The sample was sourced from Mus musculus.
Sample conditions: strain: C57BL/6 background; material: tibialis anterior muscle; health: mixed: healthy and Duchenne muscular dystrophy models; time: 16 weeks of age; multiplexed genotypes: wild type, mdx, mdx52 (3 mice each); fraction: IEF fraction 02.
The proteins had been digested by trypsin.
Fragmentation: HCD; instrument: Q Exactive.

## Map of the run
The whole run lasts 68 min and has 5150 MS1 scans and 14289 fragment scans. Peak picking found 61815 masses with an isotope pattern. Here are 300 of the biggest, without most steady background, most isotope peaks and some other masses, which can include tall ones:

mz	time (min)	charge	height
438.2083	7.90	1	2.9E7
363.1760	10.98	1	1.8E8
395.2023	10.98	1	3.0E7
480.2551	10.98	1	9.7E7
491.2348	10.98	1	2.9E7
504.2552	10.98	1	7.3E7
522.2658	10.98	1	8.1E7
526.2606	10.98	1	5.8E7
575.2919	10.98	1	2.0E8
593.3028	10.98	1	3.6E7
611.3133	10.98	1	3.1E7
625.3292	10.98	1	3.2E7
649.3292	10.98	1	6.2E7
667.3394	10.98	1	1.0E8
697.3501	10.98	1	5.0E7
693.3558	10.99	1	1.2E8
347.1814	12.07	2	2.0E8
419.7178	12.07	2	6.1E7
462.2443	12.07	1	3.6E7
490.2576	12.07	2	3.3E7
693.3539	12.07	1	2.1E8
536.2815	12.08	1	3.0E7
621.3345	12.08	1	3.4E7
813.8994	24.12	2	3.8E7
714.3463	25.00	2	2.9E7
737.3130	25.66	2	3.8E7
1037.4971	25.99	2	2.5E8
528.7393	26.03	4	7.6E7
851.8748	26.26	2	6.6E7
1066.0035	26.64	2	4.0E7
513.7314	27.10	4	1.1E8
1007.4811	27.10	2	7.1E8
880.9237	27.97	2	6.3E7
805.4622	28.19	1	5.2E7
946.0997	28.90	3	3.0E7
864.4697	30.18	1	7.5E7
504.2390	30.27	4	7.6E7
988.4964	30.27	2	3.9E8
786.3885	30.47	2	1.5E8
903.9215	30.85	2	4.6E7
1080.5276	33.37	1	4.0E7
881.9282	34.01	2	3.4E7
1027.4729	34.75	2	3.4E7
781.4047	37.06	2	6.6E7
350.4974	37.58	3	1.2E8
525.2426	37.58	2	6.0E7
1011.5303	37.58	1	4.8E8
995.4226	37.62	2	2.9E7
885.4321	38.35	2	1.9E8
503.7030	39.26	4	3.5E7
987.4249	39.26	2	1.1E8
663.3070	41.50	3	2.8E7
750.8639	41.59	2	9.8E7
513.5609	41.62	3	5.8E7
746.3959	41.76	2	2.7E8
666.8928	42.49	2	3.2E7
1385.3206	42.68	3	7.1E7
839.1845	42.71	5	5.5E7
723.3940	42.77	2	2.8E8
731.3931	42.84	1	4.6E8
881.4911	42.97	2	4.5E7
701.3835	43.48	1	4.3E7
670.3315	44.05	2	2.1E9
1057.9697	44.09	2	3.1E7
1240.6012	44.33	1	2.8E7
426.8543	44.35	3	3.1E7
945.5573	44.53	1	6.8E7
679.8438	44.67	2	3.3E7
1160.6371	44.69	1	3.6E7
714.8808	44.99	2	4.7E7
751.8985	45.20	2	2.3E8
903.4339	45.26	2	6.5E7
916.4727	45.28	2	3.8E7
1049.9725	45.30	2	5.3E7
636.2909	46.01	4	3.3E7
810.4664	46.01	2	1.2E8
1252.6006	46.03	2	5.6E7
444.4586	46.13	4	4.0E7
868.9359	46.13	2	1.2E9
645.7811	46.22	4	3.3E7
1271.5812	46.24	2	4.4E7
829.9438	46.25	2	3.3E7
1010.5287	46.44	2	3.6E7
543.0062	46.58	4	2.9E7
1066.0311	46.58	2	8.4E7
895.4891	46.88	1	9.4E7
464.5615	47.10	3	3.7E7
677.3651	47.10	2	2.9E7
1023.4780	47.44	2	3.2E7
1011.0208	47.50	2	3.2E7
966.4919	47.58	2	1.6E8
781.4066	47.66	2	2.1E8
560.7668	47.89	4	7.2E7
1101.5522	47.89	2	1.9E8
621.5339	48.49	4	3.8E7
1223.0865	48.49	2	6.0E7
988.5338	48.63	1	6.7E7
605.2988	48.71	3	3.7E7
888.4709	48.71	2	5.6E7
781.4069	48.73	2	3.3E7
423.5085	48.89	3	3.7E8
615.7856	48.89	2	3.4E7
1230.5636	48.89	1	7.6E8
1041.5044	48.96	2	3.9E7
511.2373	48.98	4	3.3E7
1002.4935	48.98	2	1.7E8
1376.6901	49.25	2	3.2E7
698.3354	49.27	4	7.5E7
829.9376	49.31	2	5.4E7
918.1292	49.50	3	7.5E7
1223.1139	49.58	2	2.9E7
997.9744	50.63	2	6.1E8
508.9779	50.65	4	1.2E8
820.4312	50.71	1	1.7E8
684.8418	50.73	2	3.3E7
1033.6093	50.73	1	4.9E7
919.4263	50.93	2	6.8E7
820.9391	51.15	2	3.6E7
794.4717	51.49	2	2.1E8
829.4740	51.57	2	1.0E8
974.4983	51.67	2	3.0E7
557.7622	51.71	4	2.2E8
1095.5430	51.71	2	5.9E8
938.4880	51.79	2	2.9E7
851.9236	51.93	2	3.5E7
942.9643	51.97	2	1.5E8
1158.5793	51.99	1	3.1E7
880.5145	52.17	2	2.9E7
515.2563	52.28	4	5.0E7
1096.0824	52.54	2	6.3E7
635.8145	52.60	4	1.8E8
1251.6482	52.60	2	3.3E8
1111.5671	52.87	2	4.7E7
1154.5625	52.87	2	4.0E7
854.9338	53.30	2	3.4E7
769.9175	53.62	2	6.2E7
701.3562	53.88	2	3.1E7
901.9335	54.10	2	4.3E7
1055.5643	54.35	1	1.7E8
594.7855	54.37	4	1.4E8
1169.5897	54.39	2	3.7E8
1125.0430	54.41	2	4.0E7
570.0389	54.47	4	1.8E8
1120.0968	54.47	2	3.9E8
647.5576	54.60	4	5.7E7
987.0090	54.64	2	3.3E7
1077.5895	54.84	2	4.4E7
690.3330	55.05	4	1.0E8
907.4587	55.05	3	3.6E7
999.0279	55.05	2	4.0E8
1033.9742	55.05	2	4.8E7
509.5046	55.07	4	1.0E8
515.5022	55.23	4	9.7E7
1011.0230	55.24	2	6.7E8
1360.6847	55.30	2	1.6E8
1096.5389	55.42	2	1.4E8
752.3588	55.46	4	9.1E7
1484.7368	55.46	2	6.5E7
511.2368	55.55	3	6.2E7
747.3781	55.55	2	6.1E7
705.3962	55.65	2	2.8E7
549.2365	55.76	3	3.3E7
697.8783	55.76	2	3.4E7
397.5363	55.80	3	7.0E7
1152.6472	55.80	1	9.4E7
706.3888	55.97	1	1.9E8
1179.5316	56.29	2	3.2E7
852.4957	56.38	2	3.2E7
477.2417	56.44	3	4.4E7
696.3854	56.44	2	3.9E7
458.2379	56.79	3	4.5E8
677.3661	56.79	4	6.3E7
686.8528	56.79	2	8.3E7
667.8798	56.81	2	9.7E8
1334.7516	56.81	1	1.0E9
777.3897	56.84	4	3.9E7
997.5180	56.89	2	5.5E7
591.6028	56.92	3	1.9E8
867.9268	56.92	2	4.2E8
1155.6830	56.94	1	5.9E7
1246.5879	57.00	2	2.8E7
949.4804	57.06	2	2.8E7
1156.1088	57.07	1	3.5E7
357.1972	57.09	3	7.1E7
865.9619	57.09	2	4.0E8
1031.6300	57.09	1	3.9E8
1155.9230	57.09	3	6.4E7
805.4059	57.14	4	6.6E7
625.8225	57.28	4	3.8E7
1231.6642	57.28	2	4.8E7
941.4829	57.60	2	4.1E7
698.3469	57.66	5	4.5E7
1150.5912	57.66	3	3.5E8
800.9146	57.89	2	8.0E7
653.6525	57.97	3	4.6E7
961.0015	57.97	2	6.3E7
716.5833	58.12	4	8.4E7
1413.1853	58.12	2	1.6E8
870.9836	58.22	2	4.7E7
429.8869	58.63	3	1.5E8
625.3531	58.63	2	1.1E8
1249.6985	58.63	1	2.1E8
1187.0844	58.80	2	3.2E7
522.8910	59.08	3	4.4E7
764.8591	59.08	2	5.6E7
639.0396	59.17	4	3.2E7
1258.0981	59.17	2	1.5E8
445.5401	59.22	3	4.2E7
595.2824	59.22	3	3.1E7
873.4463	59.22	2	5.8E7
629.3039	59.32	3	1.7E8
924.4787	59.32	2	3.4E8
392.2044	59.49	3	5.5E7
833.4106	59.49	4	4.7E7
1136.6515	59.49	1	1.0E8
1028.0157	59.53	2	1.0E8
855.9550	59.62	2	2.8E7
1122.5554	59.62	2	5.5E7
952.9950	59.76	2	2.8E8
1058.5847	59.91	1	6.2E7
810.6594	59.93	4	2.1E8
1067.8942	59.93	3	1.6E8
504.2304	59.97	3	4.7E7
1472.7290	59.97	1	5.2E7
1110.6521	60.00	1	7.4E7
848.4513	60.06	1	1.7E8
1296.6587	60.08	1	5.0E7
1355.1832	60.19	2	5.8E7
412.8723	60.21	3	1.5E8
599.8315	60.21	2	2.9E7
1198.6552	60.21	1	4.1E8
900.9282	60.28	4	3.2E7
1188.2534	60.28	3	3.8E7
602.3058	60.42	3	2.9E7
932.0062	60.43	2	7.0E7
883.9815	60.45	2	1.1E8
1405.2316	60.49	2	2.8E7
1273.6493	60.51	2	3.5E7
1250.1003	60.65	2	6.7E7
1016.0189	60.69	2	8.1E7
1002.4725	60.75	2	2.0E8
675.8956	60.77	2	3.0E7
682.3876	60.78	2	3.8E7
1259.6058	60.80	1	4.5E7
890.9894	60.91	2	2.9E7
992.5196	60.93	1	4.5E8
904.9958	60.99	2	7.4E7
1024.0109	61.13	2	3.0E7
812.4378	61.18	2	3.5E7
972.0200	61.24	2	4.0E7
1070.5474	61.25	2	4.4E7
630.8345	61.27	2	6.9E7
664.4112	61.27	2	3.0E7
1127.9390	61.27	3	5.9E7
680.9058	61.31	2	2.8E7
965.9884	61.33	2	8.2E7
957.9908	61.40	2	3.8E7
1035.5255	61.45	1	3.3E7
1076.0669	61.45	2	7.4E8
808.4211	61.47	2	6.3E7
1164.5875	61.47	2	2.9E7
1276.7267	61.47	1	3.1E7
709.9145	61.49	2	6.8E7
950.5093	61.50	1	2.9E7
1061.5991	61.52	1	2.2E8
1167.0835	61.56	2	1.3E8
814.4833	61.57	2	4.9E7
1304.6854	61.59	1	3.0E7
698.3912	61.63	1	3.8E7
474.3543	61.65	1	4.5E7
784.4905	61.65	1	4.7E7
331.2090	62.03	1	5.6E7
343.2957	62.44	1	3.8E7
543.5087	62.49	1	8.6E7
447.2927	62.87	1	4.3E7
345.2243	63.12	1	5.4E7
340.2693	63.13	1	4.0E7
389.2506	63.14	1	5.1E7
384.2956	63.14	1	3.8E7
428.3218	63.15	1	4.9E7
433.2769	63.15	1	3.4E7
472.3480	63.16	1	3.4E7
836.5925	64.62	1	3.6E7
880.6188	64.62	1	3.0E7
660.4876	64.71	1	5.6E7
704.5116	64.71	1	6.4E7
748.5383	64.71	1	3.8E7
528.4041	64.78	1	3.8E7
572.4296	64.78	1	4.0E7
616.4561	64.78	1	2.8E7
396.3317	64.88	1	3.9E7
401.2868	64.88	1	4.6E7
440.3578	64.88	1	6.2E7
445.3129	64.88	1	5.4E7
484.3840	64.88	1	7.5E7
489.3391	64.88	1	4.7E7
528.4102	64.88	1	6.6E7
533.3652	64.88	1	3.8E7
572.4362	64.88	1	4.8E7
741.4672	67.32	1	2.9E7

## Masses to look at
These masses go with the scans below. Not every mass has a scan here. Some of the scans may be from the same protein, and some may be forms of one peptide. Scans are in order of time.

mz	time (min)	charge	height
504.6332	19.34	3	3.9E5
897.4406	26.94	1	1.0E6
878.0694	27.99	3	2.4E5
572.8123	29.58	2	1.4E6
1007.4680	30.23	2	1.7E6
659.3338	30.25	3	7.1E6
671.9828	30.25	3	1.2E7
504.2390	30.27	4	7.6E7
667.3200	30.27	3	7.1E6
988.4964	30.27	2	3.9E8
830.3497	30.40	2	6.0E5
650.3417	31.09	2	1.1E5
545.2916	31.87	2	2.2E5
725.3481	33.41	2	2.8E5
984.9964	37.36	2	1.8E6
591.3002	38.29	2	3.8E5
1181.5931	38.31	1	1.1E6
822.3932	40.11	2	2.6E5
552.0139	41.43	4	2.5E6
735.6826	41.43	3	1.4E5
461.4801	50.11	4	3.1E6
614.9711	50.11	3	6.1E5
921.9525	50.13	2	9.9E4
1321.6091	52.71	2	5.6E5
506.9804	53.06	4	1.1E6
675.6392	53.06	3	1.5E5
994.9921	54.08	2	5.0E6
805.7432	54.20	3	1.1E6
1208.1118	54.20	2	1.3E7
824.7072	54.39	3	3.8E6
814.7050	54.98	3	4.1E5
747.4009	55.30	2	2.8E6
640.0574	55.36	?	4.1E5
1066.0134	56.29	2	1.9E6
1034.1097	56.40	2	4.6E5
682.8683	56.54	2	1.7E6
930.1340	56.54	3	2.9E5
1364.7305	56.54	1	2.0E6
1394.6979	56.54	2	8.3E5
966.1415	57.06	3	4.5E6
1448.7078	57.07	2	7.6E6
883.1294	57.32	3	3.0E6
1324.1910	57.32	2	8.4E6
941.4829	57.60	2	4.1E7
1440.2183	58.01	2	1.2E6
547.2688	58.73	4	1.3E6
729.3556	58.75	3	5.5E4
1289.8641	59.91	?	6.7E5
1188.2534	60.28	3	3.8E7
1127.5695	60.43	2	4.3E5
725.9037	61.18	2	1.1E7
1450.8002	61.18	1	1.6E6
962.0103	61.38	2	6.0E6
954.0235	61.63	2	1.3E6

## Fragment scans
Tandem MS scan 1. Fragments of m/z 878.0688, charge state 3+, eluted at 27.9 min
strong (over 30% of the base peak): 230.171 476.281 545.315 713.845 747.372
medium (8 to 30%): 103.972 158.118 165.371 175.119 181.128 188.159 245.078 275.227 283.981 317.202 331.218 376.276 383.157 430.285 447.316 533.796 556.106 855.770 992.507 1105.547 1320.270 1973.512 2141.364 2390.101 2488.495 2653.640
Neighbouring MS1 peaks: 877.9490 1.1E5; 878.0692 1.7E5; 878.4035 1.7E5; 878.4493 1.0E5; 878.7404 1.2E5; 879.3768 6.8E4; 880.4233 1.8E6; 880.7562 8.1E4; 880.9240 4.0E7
Best candidate: (+229.16)-SLDSDESEDEDDDYQQK(+229.16)R
Conf.: very likely
Peak identities: 175.12 is y1, 476.28 is y5^2, 533.80 is y6^2, 317.20 is b1, 430.29 is b2, 545.32 is b3, 747.37 is b5, 230.17 is whole tag

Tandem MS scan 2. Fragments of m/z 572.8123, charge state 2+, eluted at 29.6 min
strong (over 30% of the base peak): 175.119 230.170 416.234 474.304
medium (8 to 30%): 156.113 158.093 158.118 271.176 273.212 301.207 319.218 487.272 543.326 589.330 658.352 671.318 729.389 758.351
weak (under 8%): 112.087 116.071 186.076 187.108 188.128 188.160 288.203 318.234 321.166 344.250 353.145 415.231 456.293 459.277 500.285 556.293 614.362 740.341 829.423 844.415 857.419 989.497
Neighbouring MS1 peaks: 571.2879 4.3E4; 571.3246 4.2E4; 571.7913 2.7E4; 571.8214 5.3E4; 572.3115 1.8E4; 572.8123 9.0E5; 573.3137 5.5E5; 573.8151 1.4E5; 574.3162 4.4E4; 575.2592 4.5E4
Best candidate: (+229.16)-ADLESPQR
Conf.: toss-up
Peak identities: 175.12 is y1, 729.39 is y6, 844.42 is y7, 301.21 is b1, 416.23 is b2, 158.09 is y1-NH3, 273.21 is a1, 112.09 is immonium R-NH3, 230.17 is whole tag

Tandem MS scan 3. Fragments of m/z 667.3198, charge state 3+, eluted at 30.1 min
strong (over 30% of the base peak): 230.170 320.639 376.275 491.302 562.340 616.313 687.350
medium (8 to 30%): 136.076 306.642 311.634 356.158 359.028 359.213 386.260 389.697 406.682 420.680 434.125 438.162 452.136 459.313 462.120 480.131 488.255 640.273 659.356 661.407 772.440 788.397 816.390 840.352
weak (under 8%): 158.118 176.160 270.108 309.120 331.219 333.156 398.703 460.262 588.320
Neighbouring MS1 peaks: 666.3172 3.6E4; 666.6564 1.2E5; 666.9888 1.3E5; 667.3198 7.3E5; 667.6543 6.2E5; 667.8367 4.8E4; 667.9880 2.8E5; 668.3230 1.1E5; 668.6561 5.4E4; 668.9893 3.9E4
Best candidate: not identified

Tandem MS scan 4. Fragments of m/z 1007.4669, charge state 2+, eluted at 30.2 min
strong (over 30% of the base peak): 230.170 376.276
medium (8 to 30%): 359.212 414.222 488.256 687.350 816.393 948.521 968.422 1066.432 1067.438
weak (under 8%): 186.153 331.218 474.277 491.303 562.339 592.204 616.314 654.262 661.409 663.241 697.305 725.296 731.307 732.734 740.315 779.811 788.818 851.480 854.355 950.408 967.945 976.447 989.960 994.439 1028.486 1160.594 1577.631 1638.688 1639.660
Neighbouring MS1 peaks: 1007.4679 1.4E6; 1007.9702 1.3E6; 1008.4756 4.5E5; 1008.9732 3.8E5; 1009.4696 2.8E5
Best candidate: (+229.16)-EEQAEPDGTEVADK(+229.16) with a calcium ion in place of two protons (+37.947 Da) (unlocalised)
Conf.: very likely
Peak identities: 376.28 is y1, 491.30 is y2, 562.34 is y3, 661.41 is y4, 948.52 is y7, 1160.59 is y9, 359.21 is b1, 488.26 is b2, 616.31 is b3, 687.35 is b4, 474.28 is y2-NH3, 331.22 is a1, 230.17 is whole tag

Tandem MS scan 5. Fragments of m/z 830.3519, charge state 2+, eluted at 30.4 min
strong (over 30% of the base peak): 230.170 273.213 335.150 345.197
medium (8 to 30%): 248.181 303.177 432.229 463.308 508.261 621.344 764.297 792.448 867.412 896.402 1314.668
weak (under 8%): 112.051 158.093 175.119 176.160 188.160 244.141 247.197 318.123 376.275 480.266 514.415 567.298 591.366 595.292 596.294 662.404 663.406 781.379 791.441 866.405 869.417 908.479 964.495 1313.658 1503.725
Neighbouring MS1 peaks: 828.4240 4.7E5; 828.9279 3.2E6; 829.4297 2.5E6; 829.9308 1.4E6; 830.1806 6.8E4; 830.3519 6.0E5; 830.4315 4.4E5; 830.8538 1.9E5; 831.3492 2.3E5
Best candidate: (+229.16)-DYLC(+57.02)DGQEDC(+57.02)R
Conf.: near certain
Peak identities: 175.12 is y1, 335.15 is y2, 764.30 is y6, 345.20 is b1, 508.26 is b2, 621.34 is b3, 781.38 is b4, 896.40 is b5, 158.09 is y1-NH3, 318.12 is y2-NH3, 480.27 is a2, 230.17 is whole tag

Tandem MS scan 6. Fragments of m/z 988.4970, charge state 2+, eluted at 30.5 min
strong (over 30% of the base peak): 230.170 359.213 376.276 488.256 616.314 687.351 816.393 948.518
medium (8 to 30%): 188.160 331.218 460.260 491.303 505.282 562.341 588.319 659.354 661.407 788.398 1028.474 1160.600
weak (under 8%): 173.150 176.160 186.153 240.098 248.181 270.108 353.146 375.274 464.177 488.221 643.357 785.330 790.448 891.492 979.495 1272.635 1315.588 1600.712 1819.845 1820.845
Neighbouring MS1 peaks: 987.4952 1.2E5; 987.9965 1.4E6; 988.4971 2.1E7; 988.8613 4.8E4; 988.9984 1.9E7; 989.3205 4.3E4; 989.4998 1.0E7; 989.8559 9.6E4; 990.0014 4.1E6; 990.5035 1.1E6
Relative to scan 4, the neutral mass is about 37.94 Da lighter. The peaks in common include scan 4's b3, b4, y1, y2, y3, y4, y7 and y9.
Best candidate: (+229.16)-EEQAEPDGTEVADK(+229.16)
Conf.: near certain
Peak identities: 376.28 is y1, 491.30 is y2, 562.34 is y3, 661.41 is y4, 790.45 is y5, 891.49 is y6, 948.52 is y7, 1160.60 is y9, 359.21 is b1, 488.26 is b2, 616.31 is b3, 687.35 is b4, 816.39 is b5, 1028.47 is b7, 1315.59 is b10, 1600.71 is b13, 331.22 is a1, 460.26 is a2, 588.32 is a3, 659.35 is a4, 788.40 is a5, 979.50 is precursor-H2O^2, 270.11 is internal-PDG, 230.17 is whole tag

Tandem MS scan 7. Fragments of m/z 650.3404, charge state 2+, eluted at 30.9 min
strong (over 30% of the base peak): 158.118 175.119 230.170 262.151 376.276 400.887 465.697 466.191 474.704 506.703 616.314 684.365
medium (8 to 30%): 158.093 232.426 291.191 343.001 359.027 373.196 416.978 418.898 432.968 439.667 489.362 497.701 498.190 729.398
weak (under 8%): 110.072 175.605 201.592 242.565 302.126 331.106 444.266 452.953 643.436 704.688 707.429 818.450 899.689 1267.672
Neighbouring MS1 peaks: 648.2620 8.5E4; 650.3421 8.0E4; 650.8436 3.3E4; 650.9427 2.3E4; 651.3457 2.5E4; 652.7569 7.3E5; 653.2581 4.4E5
Best candidate: (+229.16)-VDGDLPPDSR
Conf.: near certain
Peak identities: 175.12 is y1, 262.15 is y2, 684.37 is y6, 444.27 is b2, 616.31 is b4, 729.40 is b5, 158.09 is y1-NH3, 230.17 is whole tag

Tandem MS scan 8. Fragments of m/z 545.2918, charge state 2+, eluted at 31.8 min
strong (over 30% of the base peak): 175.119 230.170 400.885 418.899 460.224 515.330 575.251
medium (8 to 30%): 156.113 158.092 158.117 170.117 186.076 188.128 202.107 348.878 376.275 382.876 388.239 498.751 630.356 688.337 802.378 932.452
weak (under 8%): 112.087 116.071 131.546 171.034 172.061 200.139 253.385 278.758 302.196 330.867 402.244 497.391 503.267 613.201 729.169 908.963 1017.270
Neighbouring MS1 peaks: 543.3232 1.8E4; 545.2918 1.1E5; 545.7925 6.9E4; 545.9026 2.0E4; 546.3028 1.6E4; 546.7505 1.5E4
Best candidate: (+229.16)-DDDLNLR
Conf.: near certain
Peak identities: 175.12 is y1, 402.24 is y3, 515.33 is y4, 630.36 is y5, 460.22 is b2, 575.25 is b3, 688.34 is b4, 802.38 is b5, 158.09 is y1-NH3, 112.09 is immonium R-NH3, 230.17 is whole tag

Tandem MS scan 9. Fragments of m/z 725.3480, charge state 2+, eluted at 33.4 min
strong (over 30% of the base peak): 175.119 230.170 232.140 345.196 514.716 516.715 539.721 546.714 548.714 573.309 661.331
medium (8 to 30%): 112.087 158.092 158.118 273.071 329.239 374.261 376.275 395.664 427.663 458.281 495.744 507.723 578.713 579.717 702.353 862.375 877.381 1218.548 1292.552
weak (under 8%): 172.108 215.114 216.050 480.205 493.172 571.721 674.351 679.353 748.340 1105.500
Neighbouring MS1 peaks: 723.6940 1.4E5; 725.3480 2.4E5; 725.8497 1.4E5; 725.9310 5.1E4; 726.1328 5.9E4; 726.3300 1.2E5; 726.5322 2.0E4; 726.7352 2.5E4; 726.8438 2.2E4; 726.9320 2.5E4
Best candidate: (+229.16)-DIDEC(+57.02)LQN(+0.98)GR
Conf.: near certain
Peak identities: 175.12 is y1, 232.14 is y2, 748.34 is y6, 877.38 is y7, 1105.50 is y9, 345.20 is b1, 458.28 is b2, 573.31 is b3, 702.35 is b4, 862.38 is b5, 1218.55 is b8, 158.09 is y1-NH3, 215.11 is y2-NH3, 674.35 is a4, 112.09 is immonium R-NH3, 230.17 is whole tag

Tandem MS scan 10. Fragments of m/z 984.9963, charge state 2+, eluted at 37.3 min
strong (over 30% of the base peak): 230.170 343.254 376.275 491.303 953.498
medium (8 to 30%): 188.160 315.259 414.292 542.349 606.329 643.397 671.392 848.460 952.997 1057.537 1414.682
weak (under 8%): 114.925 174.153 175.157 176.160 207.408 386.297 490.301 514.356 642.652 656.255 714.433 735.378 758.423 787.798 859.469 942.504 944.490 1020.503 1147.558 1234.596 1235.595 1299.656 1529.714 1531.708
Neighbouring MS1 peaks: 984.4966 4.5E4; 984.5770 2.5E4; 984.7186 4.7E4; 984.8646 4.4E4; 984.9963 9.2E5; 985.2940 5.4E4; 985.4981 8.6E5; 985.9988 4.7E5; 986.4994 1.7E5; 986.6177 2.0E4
Best candidate: (+229.16)-LAQESTM(+15.99)DIEN(+0.98)DK(+229.16)
Conf.: near certain
Peak identities: 376.28 is y1, 491.30 is y2, 606.33 is y3, 735.38 is y4, 848.46 is y5, 343.25 is b1, 414.29 is b2, 542.35 is b3, 671.39 is b4, 758.42 is b5, 859.47 is b6, 1234.60 is y9-CH4SO, 942.50 is b7-CH4SO, 1057.54 is b8-CH4SO, 1299.66 is b10-CH4SO, 1414.68 is b11-CH4SO, 1529.71 is b12-CH4SO, 315.26 is a1, 386.30 is a2, 514.36 is a3, 643.40 is a4, 953.00 is precursor-CH4SO^2, 230.17 is whole tag, 953.50 is precursor-CH4SO^2+i, 1235.60 is y9-CH4SO+i

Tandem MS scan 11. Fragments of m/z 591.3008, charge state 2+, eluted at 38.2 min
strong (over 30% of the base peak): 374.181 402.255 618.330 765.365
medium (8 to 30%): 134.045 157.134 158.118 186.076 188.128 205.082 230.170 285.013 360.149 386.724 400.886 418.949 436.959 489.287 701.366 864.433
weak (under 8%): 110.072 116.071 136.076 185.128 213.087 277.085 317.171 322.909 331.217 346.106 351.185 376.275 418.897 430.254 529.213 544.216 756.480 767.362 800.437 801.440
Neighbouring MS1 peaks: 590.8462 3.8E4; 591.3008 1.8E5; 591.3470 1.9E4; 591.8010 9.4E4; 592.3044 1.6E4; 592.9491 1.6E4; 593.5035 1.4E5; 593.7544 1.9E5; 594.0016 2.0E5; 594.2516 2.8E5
Best candidate: (+229.16)-TASEM(+15.99)VLAD
Conf.: near certain
Peak identities: 134.05 is y1, 205.08 is y2, 331.22 is b1, 402.26 is b2, 489.29 is b3, 618.33 is b4, 765.37 is b5, 864.43 is b6, 701.37 is b5-CH4SO, 800.44 is b6-CH4SO, 230.17 is whole tag

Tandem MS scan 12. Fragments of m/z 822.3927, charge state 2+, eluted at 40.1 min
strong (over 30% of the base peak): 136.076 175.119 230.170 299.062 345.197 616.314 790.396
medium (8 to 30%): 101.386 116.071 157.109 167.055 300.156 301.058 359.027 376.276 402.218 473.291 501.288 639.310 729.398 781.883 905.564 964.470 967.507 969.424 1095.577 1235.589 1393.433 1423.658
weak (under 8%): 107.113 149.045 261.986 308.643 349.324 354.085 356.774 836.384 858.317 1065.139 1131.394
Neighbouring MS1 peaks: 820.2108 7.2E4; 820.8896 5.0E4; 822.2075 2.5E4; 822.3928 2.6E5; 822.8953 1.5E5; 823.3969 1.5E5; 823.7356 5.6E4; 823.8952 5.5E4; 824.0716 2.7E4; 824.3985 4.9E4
Best candidate: (+229.16)-DGVDLM(+15.99)ESYVDR
Conf.: near certain
Peak identities: 175.12 is y1, 639.31 is y5, 345.20 is b1, 402.22 is b2, 501.29 is b3, 616.31 is b4, 729.40 is b5, 157.11 is y1-H2O, 964.47 is y8-CH4SO, 1235.59 is y11-CH4SO, 473.29 is a3, 790.40 is precursor-CH4SO^2, 136.08 is immonium Y, 230.17 is whole tag

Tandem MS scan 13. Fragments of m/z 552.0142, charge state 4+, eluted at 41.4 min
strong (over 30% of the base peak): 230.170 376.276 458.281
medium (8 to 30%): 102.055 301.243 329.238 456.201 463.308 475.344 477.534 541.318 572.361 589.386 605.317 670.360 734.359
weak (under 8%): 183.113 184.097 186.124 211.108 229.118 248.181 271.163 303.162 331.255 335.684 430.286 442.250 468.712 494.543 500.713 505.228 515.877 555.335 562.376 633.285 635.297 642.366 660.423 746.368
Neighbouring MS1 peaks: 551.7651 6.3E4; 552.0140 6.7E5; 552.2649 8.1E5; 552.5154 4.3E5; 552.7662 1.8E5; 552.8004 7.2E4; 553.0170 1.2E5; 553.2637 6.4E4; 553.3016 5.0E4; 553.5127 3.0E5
Best candidate: (+229.16)-VEM(+15.99)EVEVSEDDANVK(+229.16) with a calcium ion in place of two protons (+37.947 Da) (unlocalised)
Conf.: very likely
Peak identities: 376.28 is y1, 475.34 is y2, 589.39 is y3, 660.42 is y4, 329.24 is b1, 458.28 is b2, 605.32 is b3, 734.36 is b4, 572.36 is y3-NH3, 456.20 is y6-NH3^2, 541.32 is b3-CH4SO, 670.36 is b4-CH4SO, 301.24 is a1, 430.29 is a2, 211.11 is internal-EV-H2O, 229.12 is internal-EV, 102.06 is immonium E, 230.17 is whole tag

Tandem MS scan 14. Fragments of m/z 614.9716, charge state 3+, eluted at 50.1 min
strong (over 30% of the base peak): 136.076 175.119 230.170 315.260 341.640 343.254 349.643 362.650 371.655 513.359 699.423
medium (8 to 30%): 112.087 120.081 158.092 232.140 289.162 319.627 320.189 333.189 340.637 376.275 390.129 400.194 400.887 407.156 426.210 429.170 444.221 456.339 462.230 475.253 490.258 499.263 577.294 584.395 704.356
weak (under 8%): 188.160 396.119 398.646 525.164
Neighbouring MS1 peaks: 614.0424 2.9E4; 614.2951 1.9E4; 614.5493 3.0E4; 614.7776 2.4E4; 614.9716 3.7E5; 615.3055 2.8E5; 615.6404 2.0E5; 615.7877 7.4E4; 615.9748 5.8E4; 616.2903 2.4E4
Best candidate: (+229.16)-ILGADTSVDLEETGR with a calcium ion in place of two protons (+37.947 Da) (unlocalised)
Conf.: very likely
Peak identities: 175.12 is y1, 232.14 is y2, 333.19 is y3, 462.23 is y4, 371.66 is y6^2, 429.17 is y7^2, 343.25 is b1, 456.34 is b2, 513.36 is b3, 584.40 is b4, 699.42 is b5, 158.09 is y1-NH3, 444.22 is y4-H2O, 362.65 is y6-H2O^2, 315.26 is a1, 112.09 is immonium R-NH3, 230.17 is whole tag

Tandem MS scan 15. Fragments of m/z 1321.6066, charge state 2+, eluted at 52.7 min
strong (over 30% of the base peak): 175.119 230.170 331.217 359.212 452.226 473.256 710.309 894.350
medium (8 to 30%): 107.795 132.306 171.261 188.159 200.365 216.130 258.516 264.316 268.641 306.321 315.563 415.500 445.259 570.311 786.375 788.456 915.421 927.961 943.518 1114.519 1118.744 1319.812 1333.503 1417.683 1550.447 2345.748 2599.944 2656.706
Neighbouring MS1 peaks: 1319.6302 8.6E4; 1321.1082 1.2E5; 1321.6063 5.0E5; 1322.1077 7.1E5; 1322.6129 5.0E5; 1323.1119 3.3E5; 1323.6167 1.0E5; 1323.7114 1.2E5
Best candidate: (+229.16)-ENPSEEAQNLVEFTDEEGYGR
Conf.: very likely
Peak identities: 175.12 is y1, 452.23 is y4, 710.31 is y6, 359.21 is b1, 473.26 is b2, 570.31 is b3, 786.38 is b5, 915.42 is b6, 1114.52 is b8, 331.22 is a1, 445.26 is a2, 230.17 is whole tag

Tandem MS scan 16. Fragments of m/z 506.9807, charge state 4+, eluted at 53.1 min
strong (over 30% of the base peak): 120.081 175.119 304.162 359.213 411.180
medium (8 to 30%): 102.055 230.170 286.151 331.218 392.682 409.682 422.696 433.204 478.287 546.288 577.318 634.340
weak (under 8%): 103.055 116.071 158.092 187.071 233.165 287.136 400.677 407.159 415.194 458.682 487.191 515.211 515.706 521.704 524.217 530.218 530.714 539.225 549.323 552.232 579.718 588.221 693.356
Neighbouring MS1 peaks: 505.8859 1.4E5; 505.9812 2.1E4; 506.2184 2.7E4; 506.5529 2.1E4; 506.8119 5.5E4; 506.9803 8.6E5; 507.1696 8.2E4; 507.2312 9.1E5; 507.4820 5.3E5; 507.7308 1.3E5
Best candidate: (+229.16)-EFAGEDTSDLFLEER with a calcium ion in place of two protons (+37.947 Da) (unlocalised)
Conf.: very likely
Peak identities: 175.12 is y1, 304.16 is y2, 433.20 is y3, 546.29 is y4, 693.36 is y5, 359.21 is b1, 577.32 is b3, 634.34 is b4, 158.09 is y1-NH3, 286.15 is y2-H2O, 287.14 is y2-NH3, 415.19 is y3-H2O, 515.21 is y8-NH3^2, 331.22 is a1, 478.29 is a2, 549.32 is a3, 187.07 is internal-GE, 102.06 is immonium E, 120.08 is immonium F, 230.17 is whole tag

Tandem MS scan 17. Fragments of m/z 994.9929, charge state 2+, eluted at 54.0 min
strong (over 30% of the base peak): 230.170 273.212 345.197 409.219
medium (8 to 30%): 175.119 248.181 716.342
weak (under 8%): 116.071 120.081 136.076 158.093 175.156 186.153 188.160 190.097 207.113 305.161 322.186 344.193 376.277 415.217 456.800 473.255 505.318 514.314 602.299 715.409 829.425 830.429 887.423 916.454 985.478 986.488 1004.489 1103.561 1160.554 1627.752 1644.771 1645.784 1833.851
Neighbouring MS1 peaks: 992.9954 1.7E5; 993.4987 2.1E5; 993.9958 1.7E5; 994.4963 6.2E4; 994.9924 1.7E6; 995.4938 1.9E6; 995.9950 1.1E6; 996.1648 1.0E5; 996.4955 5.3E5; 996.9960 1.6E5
Best candidate: (+229.16)-N(+0.98)QENISSVLYSDSFR
Conf.: near certain
Peak identities: 175.12 is y1, 322.19 is y2, 409.22 is y3, 887.42 is y7, 986.49 is y8, 1160.55 is y10, 1644.77 is y14, 345.20 is b1, 473.26 is b2, 602.30 is b3, 716.34 is b4, 829.43 is b5, 916.45 is b6, 158.09 is y1-NH3, 305.16 is y2-NH3, 1627.75 is y14-NH3, 985.48 is b7-H2O, 120.08 is immonium F, 136.08 is immonium Y, 230.17 is whole tag, 1645.78 is y14+i

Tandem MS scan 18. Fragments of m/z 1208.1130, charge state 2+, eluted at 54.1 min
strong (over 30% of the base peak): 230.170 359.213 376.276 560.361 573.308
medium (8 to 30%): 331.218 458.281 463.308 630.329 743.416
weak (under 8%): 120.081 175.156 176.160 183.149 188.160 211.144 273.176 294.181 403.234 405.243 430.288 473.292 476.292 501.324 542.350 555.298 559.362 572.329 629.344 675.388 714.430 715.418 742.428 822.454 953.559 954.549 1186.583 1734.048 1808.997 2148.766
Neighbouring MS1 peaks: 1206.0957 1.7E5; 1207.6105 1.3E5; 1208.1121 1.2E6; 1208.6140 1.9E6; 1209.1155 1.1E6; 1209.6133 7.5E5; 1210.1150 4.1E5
Best candidate: (+229.16)-EVN(+0.98)GLPIM(+15.99)ESNYFDPSK(+229.16)
Conf.: near certain
Peak identities: 376.28 is y1, 463.31 is y2, 560.36 is y3, 675.39 is y4, 822.45 is y5, 359.21 is b1, 458.28 is b2, 573.31 is b3, 630.33 is b4, 743.42 is b5, 953.56 is b7, 542.35 is y3-H2O, 555.30 is b3-H2O, 331.22 is a1, 430.29 is a2, 715.42 is a5, 183.15 is internal-LP-CO, 211.14 is internal-LP, 120.08 is immonium F, 230.17 is whole tag

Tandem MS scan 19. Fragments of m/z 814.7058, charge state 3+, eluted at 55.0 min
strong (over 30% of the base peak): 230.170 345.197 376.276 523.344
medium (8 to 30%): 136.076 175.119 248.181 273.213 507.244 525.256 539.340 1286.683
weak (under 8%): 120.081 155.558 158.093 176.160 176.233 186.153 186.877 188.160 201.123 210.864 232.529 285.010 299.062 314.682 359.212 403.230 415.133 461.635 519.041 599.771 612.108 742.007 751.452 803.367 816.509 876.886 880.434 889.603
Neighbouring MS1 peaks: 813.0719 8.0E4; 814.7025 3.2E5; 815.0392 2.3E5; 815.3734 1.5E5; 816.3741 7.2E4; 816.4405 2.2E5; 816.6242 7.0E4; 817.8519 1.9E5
Best candidate: no confident match

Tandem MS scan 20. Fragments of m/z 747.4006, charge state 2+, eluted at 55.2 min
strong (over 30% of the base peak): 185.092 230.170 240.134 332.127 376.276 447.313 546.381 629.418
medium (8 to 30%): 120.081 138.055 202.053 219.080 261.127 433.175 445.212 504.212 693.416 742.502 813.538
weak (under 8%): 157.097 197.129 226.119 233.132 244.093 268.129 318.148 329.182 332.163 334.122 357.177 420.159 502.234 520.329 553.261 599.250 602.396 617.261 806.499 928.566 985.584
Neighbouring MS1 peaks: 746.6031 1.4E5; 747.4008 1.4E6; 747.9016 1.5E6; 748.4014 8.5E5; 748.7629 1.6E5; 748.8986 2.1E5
Best candidate: (+42.01)-AAM(+15.99)LGDAIM(+15.99)VAK(+229.16)
Conf.: near certain
Peak identities: 376.28 is y1, 447.31 is y2, 546.38 is y3, 693.42 is y4, 806.50 is y5, 185.09 is b2, 332.13 is b3, 445.21 is b4, 502.23 is b5, 617.26 is b6, 629.42 is y4-CH4SO, 742.50 is y5-CH4SO, 813.54 is y6-CH4SO, 928.57 is y7-CH4SO, 985.58 is y8-CH4SO, 268.13 is b3-CH4SO, 553.26 is b6-CH4SO, 599.25 is b6-H2O, 157.10 is a2, 219.08 is internal-AM(+15.99), 233.13 is internal-M(+15.99)L-CO, 244.09 is internal-GDA, 261.13 is internal-M(+15.99)L, 318.15 is internal-M(+15.99)LG, 332.16 is internal-AM(+15.99)L, 357.18 is internal-LGDA, 433.18 is internal-M(+15.99)LGD, 230.17 is whole tag

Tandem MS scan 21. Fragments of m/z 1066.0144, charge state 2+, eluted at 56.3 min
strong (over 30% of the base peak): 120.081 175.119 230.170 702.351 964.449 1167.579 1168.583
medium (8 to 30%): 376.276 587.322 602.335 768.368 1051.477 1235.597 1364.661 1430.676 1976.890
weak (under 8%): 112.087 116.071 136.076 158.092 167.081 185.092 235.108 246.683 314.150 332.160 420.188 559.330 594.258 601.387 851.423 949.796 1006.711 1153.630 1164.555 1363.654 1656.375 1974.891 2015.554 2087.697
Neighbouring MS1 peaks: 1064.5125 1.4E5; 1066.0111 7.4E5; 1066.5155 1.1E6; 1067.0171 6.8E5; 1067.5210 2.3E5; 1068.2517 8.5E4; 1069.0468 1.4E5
Best candidate: (+229.16)-EK(+100.02)DFDSLAQPSFFDR
Conf.: very likely
Peak identities: 175.12 is y1, 768.37 is y6, 1167.58 is y10, 587.32 is b2, 702.35 is b3, 964.45 is b5, 1051.48 is b6, 1164.56 is b7, 1235.60 is b8, 1363.65 is b9, 158.09 is y1-NH3, 420.19 is y3-NH3, 559.33 is a2, 167.08 is internal-PS-H2O, 185.09 is internal-PS, 235.11 is internal-SF, 314.15 is internal-PSF-H2O, 332.16 is internal-PSF, 594.26 is internal-PSFFD, 112.09 is immonium R-NH3, 120.08 is immonium F, 230.17 is whole tag, 1168.58 is y10+i

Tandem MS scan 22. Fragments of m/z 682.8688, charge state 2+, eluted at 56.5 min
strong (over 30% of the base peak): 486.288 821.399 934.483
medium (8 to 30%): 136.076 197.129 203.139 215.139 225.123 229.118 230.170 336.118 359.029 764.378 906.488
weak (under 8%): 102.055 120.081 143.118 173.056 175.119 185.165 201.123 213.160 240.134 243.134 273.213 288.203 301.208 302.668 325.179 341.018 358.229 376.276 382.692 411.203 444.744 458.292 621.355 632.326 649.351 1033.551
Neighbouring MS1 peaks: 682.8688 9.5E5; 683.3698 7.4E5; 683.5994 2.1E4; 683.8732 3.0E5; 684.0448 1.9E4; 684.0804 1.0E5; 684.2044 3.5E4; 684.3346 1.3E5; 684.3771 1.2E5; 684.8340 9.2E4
Best candidate: (+229.16)-AGQYDGLVELA
Conf.: near certain
Peak identities: 203.14 is y2, 301.21 is b1, 358.23 is b2, 486.29 is b3, 649.35 is b4, 764.38 is b5, 821.40 is b6, 934.48 is b7, 1033.55 is b8, 632.33 is b4-NH3, 273.21 is a1, 458.29 is a3, 621.36 is a4, 906.49 is a7, 173.06 is internal-DG, 185.17 is internal-LV-CO, 201.12 is internal-VE-CO, 213.16 is internal-LV, 215.14 is internal-EL-CO, 225.12 is internal-EL-H2O, 229.12 is internal-VE, 243.13 is internal-EL, 336.12 is internal-YDG, 102.06 is immonium E, 136.08 is immonium Y, 230.17 is whole tag

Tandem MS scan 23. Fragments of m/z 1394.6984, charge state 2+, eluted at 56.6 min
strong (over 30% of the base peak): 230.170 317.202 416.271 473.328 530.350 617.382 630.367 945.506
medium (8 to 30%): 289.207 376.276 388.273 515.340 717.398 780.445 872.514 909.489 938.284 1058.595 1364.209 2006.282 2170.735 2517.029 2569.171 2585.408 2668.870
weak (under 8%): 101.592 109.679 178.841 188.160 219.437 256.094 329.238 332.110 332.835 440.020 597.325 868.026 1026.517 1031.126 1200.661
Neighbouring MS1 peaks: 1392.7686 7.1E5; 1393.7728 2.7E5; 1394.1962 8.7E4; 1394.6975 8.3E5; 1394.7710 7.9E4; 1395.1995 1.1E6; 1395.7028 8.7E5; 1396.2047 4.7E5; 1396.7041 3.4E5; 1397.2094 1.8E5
Best candidate: (+229.16)-SVVDSLDIESM(+15.99)TIEDEYSGPK(+229.16)
Conf.: near certain
Peak identities: 376.28 is y1, 473.33 is y2, 530.35 is y3, 617.38 is y4, 780.45 is y5, 909.49 is y6, 317.20 is b1, 416.27 is b2, 515.34 is b3, 630.37 is b4, 717.40 is b5, 945.51 is b7, 1058.60 is b8, 289.21 is a1, 388.27 is a2, 230.17 is whole tag

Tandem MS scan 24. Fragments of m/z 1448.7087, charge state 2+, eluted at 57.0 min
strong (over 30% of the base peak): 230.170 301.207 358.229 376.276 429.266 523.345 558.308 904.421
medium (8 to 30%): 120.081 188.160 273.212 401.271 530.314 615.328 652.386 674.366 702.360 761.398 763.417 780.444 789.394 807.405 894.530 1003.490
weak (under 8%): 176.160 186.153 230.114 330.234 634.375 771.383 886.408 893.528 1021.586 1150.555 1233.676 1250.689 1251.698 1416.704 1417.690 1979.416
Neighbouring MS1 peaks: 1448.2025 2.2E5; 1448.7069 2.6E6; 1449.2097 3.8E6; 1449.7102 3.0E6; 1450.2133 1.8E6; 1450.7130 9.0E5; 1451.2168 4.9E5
Best candidate: (+229.16)-AGAEGSSN(+0.98)VFSM(+15.99)FDQTQIQEFK(+229.16)
Conf.: near certain
Peak identities: 376.28 is y1, 523.35 is y2, 652.39 is y3, 780.44 is y4, 893.53 is y5, 1021.59 is y6, 1250.69 is y8, 301.21 is b1, 358.23 is b2, 429.27 is b3, 558.31 is b4, 615.33 is b5, 702.36 is b6, 789.39 is b7, 904.42 is b8, 1003.49 is b9, 1150.56 is b10, 634.38 is y3-H2O, 763.42 is y4-NH3, 1233.68 is y8-NH3, 771.38 is b7-H2O, 886.41 is b8-H2O, 273.21 is a1, 330.23 is a2, 401.27 is a3, 530.31 is a4, 674.37 is a6, 761.40 is a7, 1416.70 is precursor-CH4SO^2, 230.11 is internal-QT, 120.08 is immonium F, 230.17 is whole tag, 894.53 is y5+i, 1251.70 is y8+i

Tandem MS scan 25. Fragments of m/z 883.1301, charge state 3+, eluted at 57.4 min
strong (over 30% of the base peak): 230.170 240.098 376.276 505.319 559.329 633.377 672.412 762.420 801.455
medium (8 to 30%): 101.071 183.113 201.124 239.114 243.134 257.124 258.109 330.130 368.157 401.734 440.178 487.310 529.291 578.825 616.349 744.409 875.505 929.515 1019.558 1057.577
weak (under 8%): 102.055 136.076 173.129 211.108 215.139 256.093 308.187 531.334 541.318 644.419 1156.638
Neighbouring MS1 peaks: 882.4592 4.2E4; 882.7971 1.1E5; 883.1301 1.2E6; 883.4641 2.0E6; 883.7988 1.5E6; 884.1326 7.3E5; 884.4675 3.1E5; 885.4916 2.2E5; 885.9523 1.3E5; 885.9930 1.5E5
Best candidate: (+229.16)-TK(+100.02)LEQQVDDLEGSLEQEK(+229.16)
Conf.: very likely
Peak identities: 376.28 is y1, 505.32 is y2, 633.38 is y3, 762.42 is y4, 875.51 is y5, 1019.56 is y7, 559.33 is b2, 672.41 is b3, 801.46 is b4, 929.52 is b5, 1057.58 is b6, 529.29 is b6^2, 1156.64 is b7, 578.83 is b7^2, 487.31 is y2-H2O, 616.35 is y3-NH3, 308.19 is y3-H2O^2, 744.41 is y4-H2O, 541.32 is b2-H2O, 531.33 is a2, 644.42 is a3, 173.13 is internal-SL-CO, 183.11 is internal-SL-H2O, 201.12 is internal-SL, 215.14 is internal-LE-CO, 240.10 is internal-EQ-H2O, 243.13 is internal-LE, 257.12 is internal-QQ, 258.11 is internal-EQ, 330.13 is internal-VDD, 101.07 is immonium Q, 102.06 is immonium E, 230.17 is whole tag

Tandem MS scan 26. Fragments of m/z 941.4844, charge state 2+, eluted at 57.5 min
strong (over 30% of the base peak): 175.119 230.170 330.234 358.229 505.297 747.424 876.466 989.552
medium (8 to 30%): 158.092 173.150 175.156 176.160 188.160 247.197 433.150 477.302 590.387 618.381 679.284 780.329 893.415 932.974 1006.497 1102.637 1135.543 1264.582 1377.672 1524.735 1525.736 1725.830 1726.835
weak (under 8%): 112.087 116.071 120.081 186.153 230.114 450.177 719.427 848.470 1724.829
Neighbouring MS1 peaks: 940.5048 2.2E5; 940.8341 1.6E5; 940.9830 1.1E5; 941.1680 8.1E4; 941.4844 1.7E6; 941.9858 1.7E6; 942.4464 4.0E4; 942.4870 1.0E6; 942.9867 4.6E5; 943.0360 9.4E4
Best candidate: (+229.16)-QFLEELLTTQC(+57.02)DR
Conf.: near certain
Peak identities: 175.12 is y1, 450.18 is y3, 679.28 is y5, 780.33 is y6, 893.42 is y7, 1006.50 is y8, 1135.54 is y9, 1264.58 is y10, 1377.67 is y11, 1524.74 is y12, 358.23 is b1, 505.30 is b2, 618.38 is b3, 747.42 is b4, 876.47 is b5, 989.55 is b6, 1102.64 is b7, 158.09 is y1-NH3, 433.15 is y3-NH3, 330.23 is a1, 477.30 is a2, 590.39 is a3, 719.43 is a4, 848.47 is a5, 932.97 is precursor-NH3^2, 230.11 is internal-TQ, 112.09 is immonium R-NH3, 120.08 is immonium F, 230.17 is whole tag, 1525.74 is y12+i

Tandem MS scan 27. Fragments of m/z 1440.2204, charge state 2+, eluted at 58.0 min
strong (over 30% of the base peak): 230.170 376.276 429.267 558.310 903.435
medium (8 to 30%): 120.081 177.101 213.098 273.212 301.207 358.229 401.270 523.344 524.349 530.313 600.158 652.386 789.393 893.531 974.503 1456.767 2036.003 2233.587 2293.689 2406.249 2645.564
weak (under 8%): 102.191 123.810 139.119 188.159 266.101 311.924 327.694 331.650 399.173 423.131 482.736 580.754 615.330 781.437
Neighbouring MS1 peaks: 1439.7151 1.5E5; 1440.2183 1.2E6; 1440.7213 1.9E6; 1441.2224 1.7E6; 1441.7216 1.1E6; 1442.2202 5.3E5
Against scan 24, the neutral mass is about 16.98 Da lighter. The peaks in common include scan 24's b3, b4, b5, b7, y1, y2, y3 and y5.
Best candidate: (+229.16)-AGAEGSSNVFSMFDQTQIQEFK(+229.16)
Conf.: near certain
Peak identities: 376.28 is y1, 523.34 is y2, 652.39 is y3, 893.53 is y5, 301.21 is b1, 358.23 is b2, 429.27 is b3, 558.31 is b4, 615.33 is b5, 789.39 is b7, 903.44 is b8, 273.21 is a1, 401.27 is a3, 530.31 is a4, 120.08 is immonium F, 230.17 is whole tag

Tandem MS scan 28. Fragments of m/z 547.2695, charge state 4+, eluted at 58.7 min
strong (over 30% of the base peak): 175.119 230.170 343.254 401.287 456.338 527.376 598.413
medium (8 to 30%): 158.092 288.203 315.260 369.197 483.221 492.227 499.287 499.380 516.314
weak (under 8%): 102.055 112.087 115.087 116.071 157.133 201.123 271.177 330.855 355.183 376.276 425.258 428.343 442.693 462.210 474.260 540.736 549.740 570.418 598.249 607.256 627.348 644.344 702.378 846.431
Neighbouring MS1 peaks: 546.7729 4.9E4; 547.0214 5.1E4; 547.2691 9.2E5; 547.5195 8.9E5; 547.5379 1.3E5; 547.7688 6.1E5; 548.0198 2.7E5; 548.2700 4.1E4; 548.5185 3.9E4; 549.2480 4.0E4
Best candidate: (+229.16)-LLAALM(+15.99)DDDVGSGEDLLR with a calcium ion in place of two protons (+37.947 Da) (unlocalised)
Conf.: very likely
Peak identities: 175.12 is y1, 288.20 is y2, 401.29 is y3, 516.31 is y4, 702.38 is y6, 846.43 is y8, 549.74 is y10^2, 607.26 is y11^2, 343.25 is b1, 456.34 is b2, 527.38 is b3, 598.41 is b4, 158.09 is y1-NH3, 271.18 is y2-NH3, 499.29 is y4-NH3, 627.35 is y5-H2O, 540.74 is y10-H2O^2, 598.25 is y11-H2O^2, 315.26 is a1, 428.34 is a2, 499.38 is a3, 570.42 is a4, 102.06 is immonium E, 112.09 is immonium R-NH3, 230.17 is whole tag

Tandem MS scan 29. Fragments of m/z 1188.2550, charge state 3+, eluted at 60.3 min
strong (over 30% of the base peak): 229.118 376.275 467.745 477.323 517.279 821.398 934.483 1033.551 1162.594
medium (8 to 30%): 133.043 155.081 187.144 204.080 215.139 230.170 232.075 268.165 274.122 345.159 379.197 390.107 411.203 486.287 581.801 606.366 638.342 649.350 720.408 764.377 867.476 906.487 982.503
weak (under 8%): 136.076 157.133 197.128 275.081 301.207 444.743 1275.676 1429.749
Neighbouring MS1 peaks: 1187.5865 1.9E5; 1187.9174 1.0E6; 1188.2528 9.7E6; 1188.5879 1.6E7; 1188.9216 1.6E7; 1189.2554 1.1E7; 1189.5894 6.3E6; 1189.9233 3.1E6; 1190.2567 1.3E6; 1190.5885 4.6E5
Against scan 22, this peptide measures about 2198.02 Da heavier. The peaks in common include that scan's b1, b3, b4, b5, b6, b7 and b8.
Best candidate: (+229.16)-AGQYDGLVELATIC(+57.02)ALC(+57.02)NDSSLDFNETK(+229.16)
Conf.: near certain
Peak identities: 376.28 is y1, 477.32 is y2, 606.37 is y3, 720.41 is y4, 867.48 is y5, 982.50 is y6, 301.21 is b1, 486.29 is b3, 649.35 is b4, 764.38 is b5, 821.40 is b6, 934.48 is b7, 1033.55 is b8, 1162.59 is b9, 1275.68 is b10, 1429.75 is b12-H2O, 906.49 is a7, 187.14 is internal-TI-CO, 197.13 is internal-TI-H2O, 204.08 is internal-C(+57.02)A-CO, 215.14 is internal-TI, 229.12 is internal-VE, 232.08 is internal-C(+57.02)A, 274.12 is internal-IC(+57.02), 275.08 is internal-C(+57.02)N, 345.16 is internal-IC(+57.02)A, 390.11 is internal-C(+57.02)ND, 133.04 is immonium C(cam), 136.08 is immonium Y, 230.17 is whole tag

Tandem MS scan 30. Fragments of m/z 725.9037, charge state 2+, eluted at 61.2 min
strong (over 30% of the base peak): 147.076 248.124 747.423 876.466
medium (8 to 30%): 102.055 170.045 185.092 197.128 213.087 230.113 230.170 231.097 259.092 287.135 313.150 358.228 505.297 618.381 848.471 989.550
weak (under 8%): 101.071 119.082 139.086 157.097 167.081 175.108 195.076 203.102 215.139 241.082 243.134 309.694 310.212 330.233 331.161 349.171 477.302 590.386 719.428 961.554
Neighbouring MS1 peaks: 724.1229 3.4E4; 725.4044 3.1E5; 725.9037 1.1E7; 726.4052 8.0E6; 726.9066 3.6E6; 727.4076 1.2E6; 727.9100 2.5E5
Relative to scan 26, this peptide measures about 431.16 Da lighter. Shared peaks include scan 26's b1, b2, b3, b4, b5 and b6. Shifted by that mass: scan 26's y5 to 248.12 (y2 here), y6 to 349.17 (y3 here).
Best candidate: (+229.16)-QFLEELLTTQ
Conf.: near certain
Peak identities: 147.08 is y1, 248.12 is y2, 349.17 is y3, 358.23 is b1, 505.30 is b2, 618.38 is b3, 747.42 is b4, 876.47 is b5, 989.55 is b6, 230.11 is y2-H2O, 231.10 is y2-NH3, 331.16 is y3-H2O, 330.23 is a1, 477.30 is a2, 590.39 is a3, 719.43 is a4, 848.47 is a5, 961.55 is a6, 175.11 is internal-TT-CO, 185.09 is internal-TT-H2O, 197.13 is internal-LT-H2O, 203.10 is internal-TT, 215.14 is internal-LT, 241.08 is internal-EE-H2O, 243.13 is internal-LE, 259.09 is internal-EE, 101.07 is immonium Q, 102.06 is immonium E, 230.17 is whole tag

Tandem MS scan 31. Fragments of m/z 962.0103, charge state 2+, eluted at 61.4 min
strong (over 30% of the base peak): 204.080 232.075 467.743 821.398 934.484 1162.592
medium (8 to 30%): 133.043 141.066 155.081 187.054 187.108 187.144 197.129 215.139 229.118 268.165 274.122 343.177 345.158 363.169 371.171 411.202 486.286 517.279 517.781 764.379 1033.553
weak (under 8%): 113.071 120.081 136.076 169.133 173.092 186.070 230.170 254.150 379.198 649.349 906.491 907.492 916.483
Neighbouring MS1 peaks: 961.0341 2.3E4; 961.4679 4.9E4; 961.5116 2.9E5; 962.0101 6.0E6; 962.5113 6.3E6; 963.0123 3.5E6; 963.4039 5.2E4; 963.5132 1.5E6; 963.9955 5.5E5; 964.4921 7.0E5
Compared with scan 22, the neutral mass is about 558.28 Da heavier. Shared peaks include that scan's b3, b4, b5, b6, b7 and b8.
Best candidate: (+229.16)-AGQYDGLVELATIC(+57.02)AL
Conf.: near certain
Peak identities: 363.17 is y3, 486.29 is b3, 649.35 is b4, 764.38 is b5, 821.40 is b6, 934.48 is b7, 1033.55 is b8, 1162.59 is b9, 345.16 is y3-H2O, 906.49 is a7, 133.04 is immonium C(cam), 136.08 is immonium Y, 230.17 is whole tag, 907.49 is a7+i

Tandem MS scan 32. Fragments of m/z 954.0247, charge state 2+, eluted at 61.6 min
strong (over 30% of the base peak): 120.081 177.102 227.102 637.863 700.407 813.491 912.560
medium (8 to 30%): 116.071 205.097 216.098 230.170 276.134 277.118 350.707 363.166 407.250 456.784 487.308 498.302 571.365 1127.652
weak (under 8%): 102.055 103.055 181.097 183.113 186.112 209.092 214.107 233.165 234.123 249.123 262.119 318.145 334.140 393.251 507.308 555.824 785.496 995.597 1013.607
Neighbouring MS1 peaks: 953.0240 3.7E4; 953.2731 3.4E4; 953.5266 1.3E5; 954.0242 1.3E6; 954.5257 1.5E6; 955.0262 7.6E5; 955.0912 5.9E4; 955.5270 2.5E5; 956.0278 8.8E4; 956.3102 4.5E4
Best candidate: (+229.16)-LK(+100.02)EIVTNFLAGFEP
Conf.: very likely
Peak identities: 116.07 is y1, 571.37 is b2, 700.41 is b3, 813.49 is b4, 912.56 is b5, 1013.61 is b6, 1127.65 is b7, 637.86 is b8^2, 227.10 is y2-H2O, 995.60 is b6-H2O, 785.50 is a4, 177.10 is internal-GF-CO, 205.10 is internal-GF, 216.10 is internal-TN, 234.12 is internal-NF-CO, 249.12 is internal-FE-CO, 262.12 is internal-NF, 276.13 is internal-AGF, 277.12 is internal-FE, 334.14 is internal-GFE, 363.17 is internal-TNF, 102.06 is immonium E, 120.08 is immonium F, 230.17 is whole tag

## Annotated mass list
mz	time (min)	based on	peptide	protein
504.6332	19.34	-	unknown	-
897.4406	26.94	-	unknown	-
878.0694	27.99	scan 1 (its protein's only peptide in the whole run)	(+229.16)-SLDSDESEDEDDDYQQK(+229.16)R	Pdap1 (rests on one peptide)
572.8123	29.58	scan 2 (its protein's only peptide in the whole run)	(+229.16)-ADLESPQR (uncertain)	Klf13, if the peptide is right (rests on one peptide)
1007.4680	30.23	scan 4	(+229.16)-EEQAEPDGTEVADK(+229.16) with a calcium ion in place of two protons (+37.947 Da) (unlocalised)	Myh4 (or a close relative)
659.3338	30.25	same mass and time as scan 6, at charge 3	(+229.16)-EEQAEPDGTEVADK(+229.16)	Myh4 (or a close relative)
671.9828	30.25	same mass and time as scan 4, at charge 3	(+229.16)-EEQAEPDGTEVADK(+229.16) and a calcium ion in place of two protons (+37.947 Da), position not fixed by the fragments	Myh4 (or a close relative)
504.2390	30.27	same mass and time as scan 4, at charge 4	(+229.16)-EEQAEPDGTEVADK(+229.16) plus a calcium ion in place of two protons (+37.947 Da), site not determined	Myh4 (or a close relative)
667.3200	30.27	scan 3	unknown	-
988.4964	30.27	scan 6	(+229.16)-EEQAEPDGTEVADK(+229.16)	Myh4 (or a close relative)
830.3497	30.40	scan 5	(+229.16)-DYLC(+57.02)DGQEDC(+57.02)R	Hspg2
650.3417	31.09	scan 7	(+229.16)-VDGDLPPDSR	Hspg2
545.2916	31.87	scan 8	(+229.16)-DDDLNLR	Col6a2
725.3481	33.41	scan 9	(+229.16)-DIDEC(+57.02)LQN(+0.98)GR	Fbn1
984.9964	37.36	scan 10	(+229.16)-LAQESTM(+15.99)DIEN(+0.98)DK(+229.16)	Myh4 (or a close relative)
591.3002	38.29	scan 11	(+229.16)-TASEM(+15.99)VLAD	Atp2a1 (or a close relative)
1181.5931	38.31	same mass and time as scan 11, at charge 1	(+229.16)-TASEM(+15.99)VLAD	Atp2a1 (or a close relative)
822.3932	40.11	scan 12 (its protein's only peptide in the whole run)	(+229.16)-DGVDLM(+15.99)ESYVDR	Mios (rests on one peptide)
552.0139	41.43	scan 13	(+229.16)-VEM(+15.99)EVEVSEDDANVK(+229.16) with a calcium ion in place of two protons (+37.947 Da) (unlocalised)	Mybpc1
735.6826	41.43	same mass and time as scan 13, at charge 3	(+229.16)-VEM(+15.99)EVEVSEDDANVK(+229.16) and a calcium ion in place of two protons (+37.947 Da), position not fixed by the fragments	Mybpc1
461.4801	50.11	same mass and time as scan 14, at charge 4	(+229.16)-ILGADTSVDLEETGR and a calcium ion in place of two protons (+37.947 Da), position not fixed by the fragments	Atp5f1a
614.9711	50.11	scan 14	(+229.16)-ILGADTSVDLEETGR with a calcium ion in place of two protons (+37.947 Da); the site is not settled	Atp5f1a
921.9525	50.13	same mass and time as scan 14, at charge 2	(+229.16)-ILGADTSVDLEETGR + a calcium ion in place of two protons (+37.947 Da) (site open)	Atp5f1a
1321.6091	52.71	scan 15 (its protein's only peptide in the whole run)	(+229.16)-ENPSEEAQNLVEFTDEEGYGR	Sf3a3 (rests on one peptide)
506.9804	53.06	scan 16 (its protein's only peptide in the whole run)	(+229.16)-EFAGEDTSDLFLEER plus a calcium ion in place of two protons (+37.947 Da), site not determined	Xpo1 (rests on one peptide)
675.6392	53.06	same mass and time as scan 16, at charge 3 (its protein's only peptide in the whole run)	(+229.16)-EFAGEDTSDLFLEER with a calcium ion in place of two protons (+37.947 Da); the site is not settled	Xpo1 (rests on one peptide)
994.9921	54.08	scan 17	(+229.16)-N(+0.98)QENISSVLYSDSFR	Neb
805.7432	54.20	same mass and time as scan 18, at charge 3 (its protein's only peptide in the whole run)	(+229.16)-EVN(+0.98)GLPIM(+15.99)ESNYFDPSK(+229.16)	Ndufb11 (rests on one peptide)
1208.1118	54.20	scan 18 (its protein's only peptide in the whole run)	(+229.16)-EVN(+0.98)GLPIM(+15.99)ESNYFDPSK(+229.16)	Ndufb11 (rests on one peptide)
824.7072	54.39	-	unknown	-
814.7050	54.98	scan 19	unknown	-
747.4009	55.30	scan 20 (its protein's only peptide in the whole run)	(+42.01)-AAM(+15.99)LGDAIM(+15.99)VAK(+229.16)	Coq8a (rests on one peptide)
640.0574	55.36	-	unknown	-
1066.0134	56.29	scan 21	(+229.16)-EK(+100.02)DFDSLAQPSFFDR	Col6a2
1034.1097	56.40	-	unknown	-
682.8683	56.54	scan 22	(+229.16)-AGQYDGLVELA	Atp2a1
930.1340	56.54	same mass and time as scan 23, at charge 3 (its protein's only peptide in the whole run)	(+229.16)-SVVDSLDIESM(+15.99)TIEDEYSGPK(+229.16)	Ppp5c (rests on one peptide)
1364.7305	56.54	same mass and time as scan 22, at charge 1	(+229.16)-AGQYDGLVELA	Atp2a1
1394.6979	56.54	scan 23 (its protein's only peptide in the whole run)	(+229.16)-SVVDSLDIESM(+15.99)TIEDEYSGPK(+229.16)	Ppp5c (rests on one peptide)
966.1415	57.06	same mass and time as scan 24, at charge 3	(+229.16)-AGAEGSSN(+0.98)VFSM(+15.99)FDQTQIQEFK(+229.16)	Myl11
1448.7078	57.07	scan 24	(+229.16)-AGAEGSSN(+0.98)VFSM(+15.99)FDQTQIQEFK(+229.16)	Myl11
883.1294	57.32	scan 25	(+229.16)-TK(+100.02)LEQQVDDLEGSLEQEK(+229.16)	Myh4 (or a close relative)
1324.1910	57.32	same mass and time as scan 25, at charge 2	(+229.16)-TK(+100.02)LEQQVDDLEGSLEQEK(+229.16)	Myh4 (or a close relative)
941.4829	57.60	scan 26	(+229.16)-QFLEELLTTQC(+57.02)DR	Myl11
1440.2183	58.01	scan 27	(+229.16)-AGAEGSSNVFSMFDQTQIQEFK(+229.16)	Myl11
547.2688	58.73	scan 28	(+229.16)-LLAALM(+15.99)DDDVGSGEDLLR plus a calcium ion in place of two protons (+37.947 Da), site not determined	Tln2
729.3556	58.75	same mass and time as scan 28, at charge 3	(+229.16)-LLAALM(+15.99)DDDVGSGEDLLR, carrying a calcium ion in place of two protons (+37.947 Da) at an undetermined site	Tln2
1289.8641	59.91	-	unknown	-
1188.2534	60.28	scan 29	(+229.16)-AGQYDGLVELATIC(+57.02)ALC(+57.02)NDSSLDFNETK(+229.16)	Atp2a1
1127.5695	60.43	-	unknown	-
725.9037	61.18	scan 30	(+229.16)-QFLEELLTTQ	Myl11
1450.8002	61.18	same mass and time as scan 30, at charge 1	(+229.16)-QFLEELLTTQ	Myl11
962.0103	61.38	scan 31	(+229.16)-AGQYDGLVELATIC(+57.02)AL	Atp2a1
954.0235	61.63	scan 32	(+229.16)-LK(+100.02)EIVTNFLAGFEP	Atp5f1a

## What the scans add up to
- Scans 4, 6, 10 and 25: 3 peptides of Myosin-4 (Myh4, Q5SX39). These scans cover residues 373-386, 1029-1046 and 1065-1077 of its 1939 residues. Each could also come from a close relative.
- Scans 5 and 7: 2 peptides of Basement membrane-specific heparan sulfate proteoglycan core protein (Hspg2, E9PZ16). These scans cover residues 301-311 and 3607-3616 of its 4383 residues.
- Scans 8 and 21: 2 peptides of Collagen alpha-2(VI) chain (Col6a2, Q02788). These scans cover residues 754-760 and 1014-1028 of its 1034 residues.
- Scans 11, 22, 29 and 31: 4 peptides of Sarcoplasmic/endoplasmic reticulum calcium ATPase 1 (Atp2a1, Q8R429). These scans cover residues 404-431 and 729-737 of its 994 residues. 1 of the peptides could also come from a close relative.
- Scans 14 and 32: 2 peptides of ATP synthase F(1) complex subunit alpha, mitochondrial (Atp5f1a, Q03265). These scans cover residues 59-73 and 540-553 of its 553 residues.
- Scans 24, 26, 27 and 30: 3 peptides of Myosin regulatory light chain 11 (Myl11, P97457). These scans cover residues 10-31 and 118-130 of its 169 residues.